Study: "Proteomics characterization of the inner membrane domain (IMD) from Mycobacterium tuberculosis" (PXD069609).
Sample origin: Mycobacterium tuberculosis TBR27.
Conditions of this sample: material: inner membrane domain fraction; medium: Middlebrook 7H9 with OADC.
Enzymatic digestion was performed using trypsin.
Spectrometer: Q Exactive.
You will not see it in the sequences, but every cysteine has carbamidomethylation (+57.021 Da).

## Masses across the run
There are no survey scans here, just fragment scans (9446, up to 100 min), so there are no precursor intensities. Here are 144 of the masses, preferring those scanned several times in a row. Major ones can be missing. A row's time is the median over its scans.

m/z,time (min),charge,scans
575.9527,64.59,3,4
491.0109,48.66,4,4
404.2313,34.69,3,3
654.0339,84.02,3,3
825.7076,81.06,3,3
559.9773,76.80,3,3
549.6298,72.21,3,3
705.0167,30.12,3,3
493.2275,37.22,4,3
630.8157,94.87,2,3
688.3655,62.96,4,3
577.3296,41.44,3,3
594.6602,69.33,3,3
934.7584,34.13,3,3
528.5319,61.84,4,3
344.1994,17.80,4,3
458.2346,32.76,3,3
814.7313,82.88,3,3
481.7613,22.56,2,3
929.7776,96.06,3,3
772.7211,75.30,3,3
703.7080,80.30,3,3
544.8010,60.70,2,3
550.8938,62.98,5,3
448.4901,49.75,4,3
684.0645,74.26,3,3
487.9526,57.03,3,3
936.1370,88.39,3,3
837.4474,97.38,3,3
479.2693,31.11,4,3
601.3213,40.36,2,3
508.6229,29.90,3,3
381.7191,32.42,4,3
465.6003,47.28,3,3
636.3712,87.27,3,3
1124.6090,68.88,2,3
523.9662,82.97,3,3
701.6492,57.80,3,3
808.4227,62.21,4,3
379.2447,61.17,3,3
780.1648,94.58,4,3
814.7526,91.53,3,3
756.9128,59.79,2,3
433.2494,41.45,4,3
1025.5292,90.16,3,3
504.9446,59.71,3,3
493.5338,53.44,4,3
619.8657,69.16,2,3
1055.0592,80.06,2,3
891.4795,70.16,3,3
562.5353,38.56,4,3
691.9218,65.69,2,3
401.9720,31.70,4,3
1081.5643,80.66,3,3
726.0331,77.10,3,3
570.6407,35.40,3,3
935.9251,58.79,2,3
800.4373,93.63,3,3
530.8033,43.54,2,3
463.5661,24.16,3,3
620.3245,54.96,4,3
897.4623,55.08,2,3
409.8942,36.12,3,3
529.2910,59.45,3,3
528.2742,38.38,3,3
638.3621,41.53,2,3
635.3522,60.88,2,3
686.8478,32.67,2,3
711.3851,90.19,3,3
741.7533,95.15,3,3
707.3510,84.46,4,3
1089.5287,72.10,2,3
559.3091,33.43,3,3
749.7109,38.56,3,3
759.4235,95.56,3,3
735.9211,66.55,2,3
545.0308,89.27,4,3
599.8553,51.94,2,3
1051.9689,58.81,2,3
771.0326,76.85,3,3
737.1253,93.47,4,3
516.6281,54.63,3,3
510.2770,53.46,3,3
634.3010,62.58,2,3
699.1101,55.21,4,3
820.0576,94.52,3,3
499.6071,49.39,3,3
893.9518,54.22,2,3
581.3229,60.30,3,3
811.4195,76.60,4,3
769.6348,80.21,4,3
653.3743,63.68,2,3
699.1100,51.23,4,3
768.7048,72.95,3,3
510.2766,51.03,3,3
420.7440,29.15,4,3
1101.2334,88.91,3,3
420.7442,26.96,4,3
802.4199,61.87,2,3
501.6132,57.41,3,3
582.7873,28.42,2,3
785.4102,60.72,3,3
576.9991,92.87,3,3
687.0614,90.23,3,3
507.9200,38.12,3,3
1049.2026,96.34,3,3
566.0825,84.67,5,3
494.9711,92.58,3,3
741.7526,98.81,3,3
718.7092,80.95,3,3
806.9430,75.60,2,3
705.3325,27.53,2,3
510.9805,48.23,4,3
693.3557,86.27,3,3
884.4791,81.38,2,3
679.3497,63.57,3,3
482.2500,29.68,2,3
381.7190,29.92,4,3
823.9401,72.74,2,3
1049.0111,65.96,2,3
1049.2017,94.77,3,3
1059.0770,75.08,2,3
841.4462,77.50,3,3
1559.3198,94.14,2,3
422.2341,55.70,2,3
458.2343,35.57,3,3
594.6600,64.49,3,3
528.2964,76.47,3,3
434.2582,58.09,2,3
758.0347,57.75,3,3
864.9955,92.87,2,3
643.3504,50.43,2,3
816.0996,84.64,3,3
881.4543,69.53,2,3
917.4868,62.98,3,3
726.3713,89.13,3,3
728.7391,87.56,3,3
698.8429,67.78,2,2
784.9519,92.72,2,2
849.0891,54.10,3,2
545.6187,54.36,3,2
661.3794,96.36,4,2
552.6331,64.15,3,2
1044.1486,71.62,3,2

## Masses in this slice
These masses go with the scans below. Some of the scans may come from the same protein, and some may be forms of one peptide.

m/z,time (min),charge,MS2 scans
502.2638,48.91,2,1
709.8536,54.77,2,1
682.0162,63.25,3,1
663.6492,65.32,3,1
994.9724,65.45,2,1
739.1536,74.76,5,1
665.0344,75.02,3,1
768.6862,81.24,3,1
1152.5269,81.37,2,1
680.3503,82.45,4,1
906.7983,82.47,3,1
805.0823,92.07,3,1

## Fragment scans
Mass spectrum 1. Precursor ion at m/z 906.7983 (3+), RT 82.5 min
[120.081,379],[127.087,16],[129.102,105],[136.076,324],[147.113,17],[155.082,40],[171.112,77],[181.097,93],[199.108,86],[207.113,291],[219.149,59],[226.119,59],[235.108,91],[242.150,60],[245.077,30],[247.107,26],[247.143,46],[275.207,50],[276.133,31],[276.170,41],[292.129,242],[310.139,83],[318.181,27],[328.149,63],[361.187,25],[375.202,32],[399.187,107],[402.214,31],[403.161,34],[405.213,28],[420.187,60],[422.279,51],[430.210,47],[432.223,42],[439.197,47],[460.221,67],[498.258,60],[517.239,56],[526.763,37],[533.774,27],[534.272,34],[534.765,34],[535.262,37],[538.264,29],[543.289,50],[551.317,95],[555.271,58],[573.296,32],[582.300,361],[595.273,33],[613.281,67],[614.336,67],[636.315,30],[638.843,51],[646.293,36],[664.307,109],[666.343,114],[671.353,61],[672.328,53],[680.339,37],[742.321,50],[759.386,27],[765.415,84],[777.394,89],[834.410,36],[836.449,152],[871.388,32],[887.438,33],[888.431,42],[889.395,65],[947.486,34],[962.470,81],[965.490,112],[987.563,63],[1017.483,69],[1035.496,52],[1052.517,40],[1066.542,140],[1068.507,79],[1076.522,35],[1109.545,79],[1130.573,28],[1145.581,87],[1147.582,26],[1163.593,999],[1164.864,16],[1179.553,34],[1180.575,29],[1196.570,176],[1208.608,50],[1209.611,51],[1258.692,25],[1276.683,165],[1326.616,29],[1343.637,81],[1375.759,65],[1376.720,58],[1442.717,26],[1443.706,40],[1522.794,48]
Peak assignments: y1 +K 147.113, y2 +K 275.207, y3 +F 422.279, y4 +E 551.317, y5 +D 666.343, y6 +V 765.415, y7 +A 836.449, y8 +E 965.490, y9 +T 1066.542, y9 2+ 533.774, y10 +P 1163.593, y10 2+ 582.300, y11 +I 1276.683, y11 2+ 638.843, y12 +V 1375.759, y13 +F 1522.794, b2 +AY 235.108, b3 +G 292.129, b5 +PA 460.221, b6 +G 517.239, b7 +F 664.307, b8 +L 777.394, b10 +QY 1068.507, b11 +Q 1196.570, b12 +F 1343.637, b13 +V 1442.717, y1-H2O 129.102, y8-H2O 947.486, y10-H2O 1145.581, y10-H2O 2+ 573.296, b7-H2O 646.293, b8-H2O 759.386, b9-H2O 887.438, b9-NH3 888.431, b11-NH3 1179.553, b12-NH3 1326.616, a2 207.113, a5 432.223, a7 636.315, int GP-CO 127.087, int GP 155.082, int AV 171.112, int PT-H2O 181.097, int PT 199.108, int FV-CO 219.149, int GPA 226.119, int LQ 242.150, int DE 245.077, int FV 247.143, int QF 276.133, int FK 276.170, int PTE-H2O 310.139, int GFL 318.181, int PTE 328.149, int QFV 375.202, int PTEA 399.187, int LQY 405.213, int QYQ 420.187, int YQF 439.197, int PTEAV 498.258, int YQFV 538.264, int PTEAVD 613.281, int PAGFLQ 614.336, imm(F) 120.081, imm(Y) 136.076, y9 2+ M+1 534.272, y9 2+ M+2 534.765, y9 2+ M+3 535.262, b11-NH3 M+1 1180.575, b13 M+1 1443.706
Peptide: AYGPAGFLQYQFVIPTEAVDEFKK, near certain
Protein: Decaprenylphosphoryl-beta-D-ribose oxidase (dprE1, P9WJF1)

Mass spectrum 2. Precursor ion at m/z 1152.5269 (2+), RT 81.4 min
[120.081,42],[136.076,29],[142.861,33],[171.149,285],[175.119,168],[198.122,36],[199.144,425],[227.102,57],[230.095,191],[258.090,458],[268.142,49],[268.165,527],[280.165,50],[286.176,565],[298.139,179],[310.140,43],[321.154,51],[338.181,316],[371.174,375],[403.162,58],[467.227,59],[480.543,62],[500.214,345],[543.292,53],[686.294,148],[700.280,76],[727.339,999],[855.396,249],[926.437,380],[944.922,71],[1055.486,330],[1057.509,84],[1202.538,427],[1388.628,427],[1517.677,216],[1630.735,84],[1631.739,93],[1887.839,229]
Peak assignments: y1 +R 175.119, y2 +Y 338.181, y3 +E 467.227, y5 +PY 727.339, y6 +Q 855.396, y7 +A 926.437, y8 +E 1055.486, y9 +F 1202.538, y10 +W 1388.628, y11 +E 1517.677, y12 +L 1630.735, y14 +PC 1887.839, b2 +VV 199.144, b3 +S 286.176, y2-NH3 321.154, y10-NH3 2+ 686.294, b3-H2O 268.165, a2 171.149, int PC-CO 230.095, int PC 258.090, int PCL 371.174, int CLE 403.162, int PCLE 500.214, imm(F) 120.081, imm(Y) 136.076, y12 M+1 1631.739
Peptide: VVSMPCLEWFEAQPYEYR, near certain
Protein: Transketolase (tkt, P9WG25)

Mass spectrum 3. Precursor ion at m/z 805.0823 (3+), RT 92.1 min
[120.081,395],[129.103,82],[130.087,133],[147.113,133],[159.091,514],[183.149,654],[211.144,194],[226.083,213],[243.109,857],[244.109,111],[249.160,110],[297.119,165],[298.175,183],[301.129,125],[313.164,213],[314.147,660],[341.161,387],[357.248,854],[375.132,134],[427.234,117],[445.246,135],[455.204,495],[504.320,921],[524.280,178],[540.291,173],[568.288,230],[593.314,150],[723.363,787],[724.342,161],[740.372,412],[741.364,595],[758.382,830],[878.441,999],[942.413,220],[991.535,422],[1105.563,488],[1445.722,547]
Peak assignments: y1 +K 147.113, y3 +PI 357.248, y4 +F 504.320, y7 +CVD 878.441, y8 +I 991.535, y9 +N 1105.563, y12 +PGW 1445.722, y12 2+ 723.363, b2 +NQ 243.109, b3 +A 314.147, b5 +PL 524.280, b7 +SF 758.382, y1-H2O 129.103, y1-NH3 130.087, b2-NH3 226.083, b3-NH3 297.119, b6-H2O 593.314, b7-H2O 740.372, b7-NH3 741.364, int PL-CO 183.149, int PL 211.144, int GW 244.109, int PLS 298.175, int WN 301.129, int PGW 341.161, int CVD 375.132, int PLSF 445.246, int PGWN 455.204, int PGWNI 568.288, imm(F) 120.081, imm(W) 159.091
Peptide: NQAPLSFPIPGWNICVDFPIK, near certain
Protein: Decaprenylphosphoryl-beta-D-ribose oxidase (dprE1, P9WJF1)

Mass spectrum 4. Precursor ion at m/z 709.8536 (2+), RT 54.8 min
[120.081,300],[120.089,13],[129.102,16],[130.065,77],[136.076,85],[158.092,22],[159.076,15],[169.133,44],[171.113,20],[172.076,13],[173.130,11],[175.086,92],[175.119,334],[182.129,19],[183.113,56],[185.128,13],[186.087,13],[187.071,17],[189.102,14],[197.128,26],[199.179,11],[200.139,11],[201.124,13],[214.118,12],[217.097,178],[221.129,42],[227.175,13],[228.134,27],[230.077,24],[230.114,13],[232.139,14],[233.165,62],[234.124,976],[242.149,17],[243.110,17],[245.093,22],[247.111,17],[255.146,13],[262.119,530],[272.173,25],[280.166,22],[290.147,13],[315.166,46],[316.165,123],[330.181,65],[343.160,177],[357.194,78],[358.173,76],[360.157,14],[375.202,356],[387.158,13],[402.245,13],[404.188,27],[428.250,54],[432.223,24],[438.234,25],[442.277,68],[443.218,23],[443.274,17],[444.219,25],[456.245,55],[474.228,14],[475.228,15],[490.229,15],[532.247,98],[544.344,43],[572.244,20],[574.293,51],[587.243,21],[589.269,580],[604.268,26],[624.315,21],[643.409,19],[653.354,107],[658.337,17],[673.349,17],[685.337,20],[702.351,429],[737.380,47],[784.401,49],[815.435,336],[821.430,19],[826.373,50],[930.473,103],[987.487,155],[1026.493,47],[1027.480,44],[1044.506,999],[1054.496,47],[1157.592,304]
Peak assignments: y1 +R 175.119, y2 +D 290.147, y3 +N 404.188, y4 +A 475.228, y5 +G 532.247, y6 +G 589.269, y7 +I 702.351, y8 +I 815.435, y10 +GD 987.487, y11 +G 1044.506, y12 +I 1157.592, b2 +NF 262.119, b3 +I 375.202, b4 +G 432.223, b6 +GD 604.268, y1-NH3 158.092, y3-NH3 387.158, y6-NH3 572.244, y11-H2O 1026.493, y11-NH3 1027.480, b2-NH3 245.093, b3-H2O 357.194, b3-NH3 358.173, b6-NH3 587.243, a2 234.124, int IG 171.113, int AN 186.087, int II-CO 199.179, int II 227.175, int IGG 228.134, int ND 230.077, int GAN 243.110, int IGGD 343.160, imm(F) 120.081
Peptide: NFIGGDIIGGANDR, near certain
Protein: Dehydrogenase (A4S10_01515, A0A045J463)

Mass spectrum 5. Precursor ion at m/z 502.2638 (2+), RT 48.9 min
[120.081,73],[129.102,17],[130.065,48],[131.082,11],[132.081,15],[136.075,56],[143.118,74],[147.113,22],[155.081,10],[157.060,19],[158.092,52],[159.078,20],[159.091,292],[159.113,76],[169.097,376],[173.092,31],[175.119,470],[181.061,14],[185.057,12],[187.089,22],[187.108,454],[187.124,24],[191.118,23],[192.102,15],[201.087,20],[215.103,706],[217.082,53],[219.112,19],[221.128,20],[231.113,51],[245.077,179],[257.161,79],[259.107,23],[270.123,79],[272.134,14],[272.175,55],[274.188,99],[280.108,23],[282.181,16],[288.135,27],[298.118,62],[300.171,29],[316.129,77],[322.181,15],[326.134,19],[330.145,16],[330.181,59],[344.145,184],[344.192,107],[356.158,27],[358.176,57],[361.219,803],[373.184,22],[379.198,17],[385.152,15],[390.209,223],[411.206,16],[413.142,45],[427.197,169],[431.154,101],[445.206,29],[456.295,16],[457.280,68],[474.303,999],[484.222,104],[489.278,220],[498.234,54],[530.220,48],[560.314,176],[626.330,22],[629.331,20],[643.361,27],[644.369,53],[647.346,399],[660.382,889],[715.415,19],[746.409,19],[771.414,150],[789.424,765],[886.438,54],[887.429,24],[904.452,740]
Peak assignments: y1 +R 175.119, y2 +V 274.188, y3 +S 361.219, y4 +I 474.303, y5 +W 660.382, y6 +E 789.424, y7 +D 904.452, b2 +VD 215.103, b3 +E 344.145, b4 +W 530.220, y1-NH3 158.092, y2-NH3 257.161, y3-NH3 344.192, y4-H2O 456.295, y4-NH3 457.280, y5-NH3 643.361, y5-NH3 2+ 322.181, y6-H2O 771.414, y7-H2O 886.438, y7-NH3 887.429, b3-H2O 326.134, a2 187.108, int DE-CO 217.082, int DE 245.077, int WI-CO 272.175, int EW-CO 288.135, int EW-H2O 298.118, int WI 300.171, int EW 316.129, int DEW-H2O 413.142, int DEW 431.154, imm(W) 159.091
Peptide: VDEWISVR, near certain
Protein: Decaprenylphosphoryl-beta-D-ribose oxidase (dprE1, P9WJF1)

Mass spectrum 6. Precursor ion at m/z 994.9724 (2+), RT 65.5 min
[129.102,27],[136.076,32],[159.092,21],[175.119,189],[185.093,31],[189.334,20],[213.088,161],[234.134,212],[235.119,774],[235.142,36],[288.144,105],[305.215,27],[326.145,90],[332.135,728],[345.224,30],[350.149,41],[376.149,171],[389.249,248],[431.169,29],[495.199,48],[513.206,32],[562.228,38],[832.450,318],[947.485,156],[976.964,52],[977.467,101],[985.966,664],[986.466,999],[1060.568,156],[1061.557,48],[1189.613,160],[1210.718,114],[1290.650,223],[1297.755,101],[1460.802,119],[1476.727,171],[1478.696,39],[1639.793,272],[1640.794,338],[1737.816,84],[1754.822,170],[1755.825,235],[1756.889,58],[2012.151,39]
Peak assignments: y1 +R 175.119, y3 +TI 389.249, y8 832.450, y9 +D 947.485, y10 +I 1060.568, y11 +E 1189.613, y12 +T 1290.650, y13 +W 1476.727, y14 +Y 1639.793, y15 +D 1754.822, b2 +HP 235.119, b3 +D 350.149, b4 +Y 513.206, y15-NH3 1737.816, b3-H2O 332.135, b4-H2O 495.199, parent-H2O 2+ 985.966, parent-NH3 2+ 986.466, int PD-CO 185.093, int PD 213.088, int PDY 376.149, int PDYW 562.228, imm(Y) 136.076, imm(W) 159.092, y10 M+1 1061.557, y14 M+1 1640.794, y15 M+1 1755.825
Peptide: HPDYWTEIDSAAVDTIR, near certain
Protein: Transketolase (tkt, P9WG25)

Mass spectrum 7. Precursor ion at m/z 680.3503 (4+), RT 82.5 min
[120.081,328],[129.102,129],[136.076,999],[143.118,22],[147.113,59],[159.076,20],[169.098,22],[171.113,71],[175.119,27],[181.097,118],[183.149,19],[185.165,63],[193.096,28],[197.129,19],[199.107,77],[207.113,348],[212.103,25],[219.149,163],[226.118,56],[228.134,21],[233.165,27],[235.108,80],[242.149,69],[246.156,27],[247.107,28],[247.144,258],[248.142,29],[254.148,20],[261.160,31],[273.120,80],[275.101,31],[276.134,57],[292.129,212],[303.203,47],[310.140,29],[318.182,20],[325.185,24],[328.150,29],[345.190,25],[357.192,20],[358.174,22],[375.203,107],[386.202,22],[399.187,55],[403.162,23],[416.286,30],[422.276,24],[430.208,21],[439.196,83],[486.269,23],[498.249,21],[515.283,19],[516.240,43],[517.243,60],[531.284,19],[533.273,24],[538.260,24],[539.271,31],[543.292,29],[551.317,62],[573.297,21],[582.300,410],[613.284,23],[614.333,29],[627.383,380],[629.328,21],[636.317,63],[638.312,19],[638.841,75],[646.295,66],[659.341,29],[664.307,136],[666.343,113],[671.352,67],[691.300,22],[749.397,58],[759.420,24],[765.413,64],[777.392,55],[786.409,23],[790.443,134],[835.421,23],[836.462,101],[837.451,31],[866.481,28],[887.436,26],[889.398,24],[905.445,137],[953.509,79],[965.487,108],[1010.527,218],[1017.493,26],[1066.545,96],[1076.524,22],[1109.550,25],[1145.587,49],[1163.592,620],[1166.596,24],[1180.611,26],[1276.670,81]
Same neutral mass as scan 1, in a different charge state and at about the same time. Recurring here: that scan's y5, y6, y8, y9, y10, y10 2+, y11 and y11 2+.
Peak assignments: y1 +K 147.113, y3 +FK 422.276, y4 +E 551.317, y5 +D 666.343, y6 +V 765.413, y8 +EA 965.487, y9 +T 1066.545, y10 +P 1163.592, y10 2+ 582.300, y11 +I 1276.670, y11 2+ 638.841, b2 +AY 235.108, b3 +G 292.129, b6 +PAG 517.243, b7 +F 664.307, b8 +L 777.392, b9 +Q 905.445, y1-H2O 129.102, y10-H2O 1145.587, y10-H2O 2+ 573.297, b7-H2O 646.295, b9-H2O 887.436, a2 207.113, a7 636.317, a8 749.397, int AV-CO 143.118, int PA 169.098, int AV 171.113, int PT-H2O 181.097, int PT 199.107, int FV-CO 219.149, int GPA 226.118, int FL-CO 233.165, int LQ 242.149, int FV 247.144, int QF-CO 248.142, int FL 261.160, int QF 276.134, int PTE-H2O 310.140, int GFL 318.182, int PTE 328.150, int QFV 375.203, int PTEA 399.187, int YQF 439.196, int PAGFL 486.269, int PTEAV 498.249, int LQYQ 533.273, int YQFV 538.260, int PTEAVD 613.284, int PAGFLQ 614.333, imm(F) 120.081, imm(Y) 136.076
Peptide: AYGPAGFLQYQFVIPTEAVDEFKK, near certain
Protein: Decaprenylphosphoryl-beta-D-ribose oxidase (dprE1, P9WJF1)

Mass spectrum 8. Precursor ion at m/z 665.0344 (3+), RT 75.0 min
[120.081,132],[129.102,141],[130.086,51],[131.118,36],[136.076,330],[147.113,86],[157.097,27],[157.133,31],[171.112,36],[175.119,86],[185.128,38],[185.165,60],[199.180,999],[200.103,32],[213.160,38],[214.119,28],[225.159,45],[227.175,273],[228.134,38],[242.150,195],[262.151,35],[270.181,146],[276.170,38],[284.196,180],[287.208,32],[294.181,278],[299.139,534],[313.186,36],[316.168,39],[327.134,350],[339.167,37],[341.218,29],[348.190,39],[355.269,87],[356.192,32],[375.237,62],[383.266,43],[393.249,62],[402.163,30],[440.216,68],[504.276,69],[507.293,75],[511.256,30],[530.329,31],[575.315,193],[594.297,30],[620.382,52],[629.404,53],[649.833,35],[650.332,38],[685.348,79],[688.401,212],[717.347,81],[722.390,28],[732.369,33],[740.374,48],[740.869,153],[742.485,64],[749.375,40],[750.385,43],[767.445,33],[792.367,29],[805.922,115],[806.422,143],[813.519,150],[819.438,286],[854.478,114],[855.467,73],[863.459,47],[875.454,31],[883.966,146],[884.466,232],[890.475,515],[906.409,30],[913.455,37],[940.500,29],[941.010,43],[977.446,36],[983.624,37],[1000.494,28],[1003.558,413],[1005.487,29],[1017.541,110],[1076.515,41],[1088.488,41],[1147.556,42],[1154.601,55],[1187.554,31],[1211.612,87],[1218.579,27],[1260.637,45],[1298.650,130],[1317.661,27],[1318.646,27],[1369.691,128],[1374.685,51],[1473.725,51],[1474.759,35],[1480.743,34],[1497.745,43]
Peak assignments: y1 +K 147.113, y2 +F 294.181, y3 +V 393.249, y4 +N 507.293, y5 +L 620.382, y6 +F 767.445, y7 +S 854.478, y8 +Y 1017.541, y9 +H 1154.601, y10 +G 1211.612, y11 +S 1298.650, y11 2+ 649.833, y12 +A 1369.691, y12 2+ 685.348, y13 +Q 1497.745, y13 2+ 749.375, y14 2+ +I 805.922, y16 2+ +GV 883.966, y17 2+ +I 940.500, b2 +II 227.175, b3 +G 284.196, b4 +V 383.266, y1-H2O 129.102, y1-NH3 130.086, y2-H2O 276.170, y3-H2O 375.237, y13-H2O 2+ 740.374, y13-NH3 2+ 740.869, y16-NH3 2+ 875.454, a2 199.180, a4 355.269, int GV 157.097, int IG 171.112, int VI-CO 185.165, int QA 200.103, int VI 213.160, int NV 214.119, int LN 228.134, int IQ 242.150, int IGV 270.181, int IQA 313.186, int VIQ 341.218, int SFL 348.190, int YSFL 511.256, imm(F) 120.081, imm(Y) 136.076, y11 2+ M+1 650.332, y14 2+ M+1 806.422, y7 M+1 855.467, y16 2+ M+1 884.466, y17 2+ M+1 941.010
Peptide: IIGVIQASGHYSFLNVFK, near certain
Protein: Decaprenylphosphoryl-beta-D-ribose oxidase (dprE1, P9WJF1)
Further peaks fit a co-eluting peptide: AADSGIAIVELLR, 2+, precursor 664.38. Ions: y1 175.119, b5 402.163, y4 530.329, y5 629.404, y6 742.485, y7 813.519, y9 983.624

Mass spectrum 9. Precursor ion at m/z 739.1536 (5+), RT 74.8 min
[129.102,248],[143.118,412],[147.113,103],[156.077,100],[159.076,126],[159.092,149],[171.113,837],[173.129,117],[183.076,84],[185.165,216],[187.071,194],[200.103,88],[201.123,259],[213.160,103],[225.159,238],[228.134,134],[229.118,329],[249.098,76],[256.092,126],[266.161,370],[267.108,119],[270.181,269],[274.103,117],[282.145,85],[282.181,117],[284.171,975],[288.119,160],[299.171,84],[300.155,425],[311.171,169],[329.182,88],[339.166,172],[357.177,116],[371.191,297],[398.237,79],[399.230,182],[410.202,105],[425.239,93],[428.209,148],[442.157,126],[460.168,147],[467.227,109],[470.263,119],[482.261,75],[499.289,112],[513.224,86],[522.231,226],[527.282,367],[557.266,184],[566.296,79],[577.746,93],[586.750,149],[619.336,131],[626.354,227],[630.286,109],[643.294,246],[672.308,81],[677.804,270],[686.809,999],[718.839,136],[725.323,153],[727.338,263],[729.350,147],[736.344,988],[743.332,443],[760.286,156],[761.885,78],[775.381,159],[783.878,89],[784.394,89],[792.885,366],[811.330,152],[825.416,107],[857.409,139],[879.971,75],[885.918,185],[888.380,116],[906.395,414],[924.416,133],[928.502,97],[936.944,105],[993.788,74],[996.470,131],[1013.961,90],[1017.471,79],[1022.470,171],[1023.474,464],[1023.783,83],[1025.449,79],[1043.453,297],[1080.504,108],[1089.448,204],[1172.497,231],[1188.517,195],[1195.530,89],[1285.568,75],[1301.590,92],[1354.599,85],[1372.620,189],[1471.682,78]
Peak assignments: y1 +K 147.113, y2 +H 284.171, y3 2+ +D 200.103, y5 +SA 557.266, y7 +GE 743.332, y8 +Y 906.395, y9 +H 1043.453, y9 2+ 522.231, y10 +E 1172.497, y10 2+ 586.750, y11 2+ +I 643.294, y12 +S 1372.620, y12 2+ 686.809, y13 +V 1471.682, y13 2+ 736.344, y14 2+ +I 792.885, y15 2+ +E 857.409, y16 2+ +G 885.918, y19 2+ +GDT 1022.470, b2 +VA 171.113, b3 +V 270.181, b5 +EA 470.263, b6 +G 527.282, b7 +V 626.354, b13 2+ 718.839, b14 2+ +L 775.381, y1-H2O 129.102, y2-H2O 266.161, y7-H2O 725.323, y8-H2O 888.380, y9-H2O 1025.449, y9-H2O 2+ 513.224, y10-H2O 2+ 577.746, y12-H2O 1354.599, y12-H2O 2+ 677.804, y13-H2O 2+ 727.338, y14-H2O 2+ 783.878, y19-NH3 2+ 1013.961, a2 143.118, a6 499.289, int TG 159.076, int SI-CO 173.129, int LV-CO 185.165, int GE 187.071, int SI 201.123, int LV 213.160, int AGV 228.134, int VE 229.118, int EH-H2O 249.098, int GDT-H2O 256.092, int EH 267.108, int GDT 274.103, int AVE-H2O 282.145, int TGE 288.119, int VAQ 299.171, int AVE 300.155, int VEAG 357.177, int AVEA 371.191, int QLVG 398.237, int GEIV 399.230, int SIEH 467.227, imm(W) 159.092
Peptide: VAVEAGVAQCWHQLVGDTGEIVSIEHYGESADHK, near certain
Protein: Transketolase (tkt, P9WG25)

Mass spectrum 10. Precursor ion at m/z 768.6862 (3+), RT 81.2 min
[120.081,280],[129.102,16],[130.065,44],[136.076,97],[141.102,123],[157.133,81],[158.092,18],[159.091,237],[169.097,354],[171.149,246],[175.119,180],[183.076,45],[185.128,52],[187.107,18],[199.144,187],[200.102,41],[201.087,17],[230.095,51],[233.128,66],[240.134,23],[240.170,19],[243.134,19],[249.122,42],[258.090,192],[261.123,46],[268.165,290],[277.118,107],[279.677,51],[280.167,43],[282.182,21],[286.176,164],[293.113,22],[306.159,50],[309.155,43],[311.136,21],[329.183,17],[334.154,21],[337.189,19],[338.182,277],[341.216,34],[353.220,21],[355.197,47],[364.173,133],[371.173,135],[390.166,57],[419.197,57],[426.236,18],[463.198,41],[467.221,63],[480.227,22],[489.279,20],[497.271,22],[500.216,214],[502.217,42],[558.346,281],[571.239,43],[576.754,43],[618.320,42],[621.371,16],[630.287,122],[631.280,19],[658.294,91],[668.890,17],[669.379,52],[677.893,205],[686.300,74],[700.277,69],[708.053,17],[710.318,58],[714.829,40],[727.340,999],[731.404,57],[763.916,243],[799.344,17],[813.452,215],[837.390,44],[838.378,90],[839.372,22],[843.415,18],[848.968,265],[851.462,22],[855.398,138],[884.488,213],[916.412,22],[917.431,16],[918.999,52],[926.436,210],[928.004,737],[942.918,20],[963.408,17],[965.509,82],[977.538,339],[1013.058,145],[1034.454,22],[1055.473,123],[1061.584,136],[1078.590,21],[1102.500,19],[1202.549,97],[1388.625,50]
The same neutral mass as scan 2, in a different charge state and at about the same time. Shared peaks include that scan's y2, y3, y5, y6, y7, y8, y9 and y10.
Peak assignments: y1 +R 175.119, y2 +Y 338.182, y3 +E 467.221, y4 +Y 630.287, y5 +P 727.340, y5 2+ 364.173, y6 +Q 855.398, y7 +A 926.436, y8 +E 1055.473, y9 +F 1202.549, y10 +W 1388.625, b2 +VV 199.144, b3 +S 286.176, b9 1102.500, y1-NH3 158.092, y5-NH3 710.318, y6-H2O 837.390, y6-NH3 838.378, y6-H2O 2+ 419.197, y10-NH3 2+ 686.300, b3-H2O 268.165, a2 171.149, int VS-H2O 169.097, int VS 187.107, int AQ 200.102, int PC-CO 230.095, int PY-CO 233.128, int LE 243.134, int FE-CO 249.122, int PC 258.090, int PY 261.123, int FE 277.118, int YE 293.113, int WF-CO 306.159, int WF 334.154, int PCL 371.173, int PYE 390.166, int EWF 463.198, int PCLE 500.216, int MPCL 502.217, imm(F) 120.081, imm(Y) 136.076, imm(W) 159.091, y4 M+1 631.280, y6-NH3 M+1 839.372
Peptide: VVSMPCLEWFEAQPYEYR, near certain
Protein: Transketolase (tkt, P9WG25)
Further peaks fit a co-eluting peptide: EAHYHGAGTVEYLVGQDGLISFLEVNTR, 4+, precursor 769.63. Ions: b2 201.087, y4 489.279, y5 618.320, y6 731.404, y8 965.509, y9 1078.590

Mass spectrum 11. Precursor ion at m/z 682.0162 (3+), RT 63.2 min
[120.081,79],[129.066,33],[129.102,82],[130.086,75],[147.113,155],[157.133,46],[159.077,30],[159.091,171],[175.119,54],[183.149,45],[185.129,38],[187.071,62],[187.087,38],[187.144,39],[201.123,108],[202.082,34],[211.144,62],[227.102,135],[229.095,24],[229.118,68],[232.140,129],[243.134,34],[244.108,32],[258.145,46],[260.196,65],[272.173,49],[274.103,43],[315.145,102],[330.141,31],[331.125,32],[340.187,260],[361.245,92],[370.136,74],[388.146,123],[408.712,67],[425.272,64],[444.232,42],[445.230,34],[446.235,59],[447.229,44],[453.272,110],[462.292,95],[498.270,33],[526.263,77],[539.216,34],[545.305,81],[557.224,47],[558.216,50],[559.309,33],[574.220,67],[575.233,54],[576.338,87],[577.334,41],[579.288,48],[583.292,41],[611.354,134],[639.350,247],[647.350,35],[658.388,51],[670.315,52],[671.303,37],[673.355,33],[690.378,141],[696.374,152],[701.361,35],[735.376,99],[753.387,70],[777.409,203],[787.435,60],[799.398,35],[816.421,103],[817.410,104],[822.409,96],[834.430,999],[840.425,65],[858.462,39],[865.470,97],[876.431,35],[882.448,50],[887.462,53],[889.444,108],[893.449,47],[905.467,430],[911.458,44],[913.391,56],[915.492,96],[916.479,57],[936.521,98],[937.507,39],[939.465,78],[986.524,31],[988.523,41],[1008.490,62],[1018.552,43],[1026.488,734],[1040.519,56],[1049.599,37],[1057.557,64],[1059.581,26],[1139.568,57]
Peak assignments: y1 +K 147.113, y2 +I 260.196, y3 +T 361.245, y4 +T 462.292, y5 +N 576.338, y6 +N 690.378, y7 +S 777.409, y8 +G 834.430, y9 +A 905.467, y10 +L 1018.552, b2 +LP 211.144, b3 +E 340.187, b4 +L 453.272, b5 +W 639.350, b6 +G 696.374, b7 +G 753.387, b8 +S 840.425, b9 +A 911.458, b10 +D 1026.488, b11 +L 1139.568, y1-H2O 129.102, y1-NH3 130.086, y5-NH3 559.309, y6-NH3 673.355, y8-H2O 816.421, y8-NH3 817.410, y8-H2O 2+ 408.712, y9-H2O 887.462, y9-H2O 2+ 444.232, b7-H2O 735.376, b8-H2O 822.409, b9-H2O 893.449, a2 183.149, a4 425.272, a5 611.354, int AG 129.066, int LA-CO 157.133, int SA 159.077, int LA 185.129, int AD 187.071, int DL-CO 201.123, int SN 202.082, int PE 227.102, int NN 229.095, int DL 229.118, int EL 243.134, int WG 244.108, int SAD 274.103, int NNT 330.141, int GSAD 331.125, int PELW 526.263, int PELWG 583.292, imm(W) 159.091, y5 M+1 577.334
Peptide: LPELWGGSADLAGSNNTTIK, near certain
Protein: Transketolase (tkt, P9WG25)

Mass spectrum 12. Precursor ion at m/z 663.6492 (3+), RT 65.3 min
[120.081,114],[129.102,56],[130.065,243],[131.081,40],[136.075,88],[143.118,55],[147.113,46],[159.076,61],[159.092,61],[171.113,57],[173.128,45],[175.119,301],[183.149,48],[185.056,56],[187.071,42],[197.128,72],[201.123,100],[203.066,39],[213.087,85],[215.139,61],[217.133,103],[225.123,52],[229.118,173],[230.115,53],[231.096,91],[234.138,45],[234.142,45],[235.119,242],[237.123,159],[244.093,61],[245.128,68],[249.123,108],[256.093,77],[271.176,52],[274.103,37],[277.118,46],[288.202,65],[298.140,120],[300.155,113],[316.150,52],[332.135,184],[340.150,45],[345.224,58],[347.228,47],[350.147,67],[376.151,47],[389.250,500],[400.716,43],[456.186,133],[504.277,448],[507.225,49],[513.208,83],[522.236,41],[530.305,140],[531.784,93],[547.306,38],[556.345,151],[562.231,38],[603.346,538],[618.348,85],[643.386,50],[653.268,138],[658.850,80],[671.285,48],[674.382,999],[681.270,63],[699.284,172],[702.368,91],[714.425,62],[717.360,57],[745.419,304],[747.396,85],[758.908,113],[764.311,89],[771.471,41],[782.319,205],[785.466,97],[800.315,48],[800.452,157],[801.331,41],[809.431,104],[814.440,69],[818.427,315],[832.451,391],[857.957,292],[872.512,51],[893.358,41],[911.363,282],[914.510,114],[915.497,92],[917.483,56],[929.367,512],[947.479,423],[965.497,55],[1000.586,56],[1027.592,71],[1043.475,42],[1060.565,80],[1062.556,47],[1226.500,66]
The same neutral mass as scan 6, in a different charge state and at about the same time. Recurring here: scan 6's b2, b3, b4, y1, y3, y8, y9 and y10.
Peak assignments: y1 +R 175.119, y2 +I 288.202, y3 +T 389.250, y4 +D 504.277, y5 +V 603.346, y6 +A 674.382, y7 +A 745.419, y8 +S 832.451, y9 +D 947.479, y10 +I 1060.565, b2 +HP 235.119, b3 +D 350.147, b4 +Y 513.208, b5 +W 699.284, y2-NH3 271.176, y8-H2O 814.440, b3-H2O 332.135, b6-H2O 782.319, b7-H2O 911.363, b7-H2O 2+ 456.186, b10-H2O 1226.500, a5 671.285, int SA-CO 131.081, int AV-CO 143.118, int SA 159.076, int AV 171.113, int DS-H2O 185.056, int TI-H2O 197.128, int ID-CO 201.123, int DS 203.066, int PD 213.087, int TI 215.139, int ID 229.118, int SAA 230.115, int TE 231.096, int DSA-H2O 256.093, int DSA 274.103, int IDS-H2O 298.140, int IDS 316.150, int PDY 376.151, int PDYW 562.231, imm(Y) 136.075, imm(W) 159.092
Peptide: HPDYWTEIDSAAVDTIR, near certain
Protein: Transketolase (tkt, P9WG25)

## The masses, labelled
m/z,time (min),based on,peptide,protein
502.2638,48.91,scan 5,VDEWISVR,dprE1
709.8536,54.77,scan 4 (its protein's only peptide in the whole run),NFIGGDIIGGANDR,Dehydrogenase (A0A045J463) (rests on one peptide)
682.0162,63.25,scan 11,LPELWGGSADLAGSNNTTIK,tkt
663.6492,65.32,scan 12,HPDYWTEIDSAAVDTIR,tkt
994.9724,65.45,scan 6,HPDYWTEIDSAAVDTIR,tkt
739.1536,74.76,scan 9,VAVEAGVAQCWHQLVGDTGEIVSIEHYGESADHK,tkt
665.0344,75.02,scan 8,IIGVIQASGHYSFLNVFK,dprE1
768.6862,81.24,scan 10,VVSMPCLEWFEAQPYEYR,tkt
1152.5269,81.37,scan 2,VVSMPCLEWFEAQPYEYR,tkt
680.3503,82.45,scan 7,AYGPAGFLQYQFVIPTEAVDEFKK,dprE1
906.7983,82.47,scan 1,AYGPAGFLQYQFVIPTEAVDEFKK,dprE1
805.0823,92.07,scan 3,NQAPLSFPIPGWNICVDFPIK,dprE1

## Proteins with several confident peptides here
- Scans 1, 3, 5, 7 and 8: 4 peptides of Decaprenylphosphoryl-beta-D-ribose oxidase (dprE1, P9WJF1). These scans cover residues 326-367, 373-393 and 434-441 of its 461 residues.
- Scans 2, 6, 9, 10, 11 and 12: 4 peptides of Transketolase (tkt, P9WG25). These scans cover residues 15-31, 392-411, 615-632 and 644-677 of its 700 residues.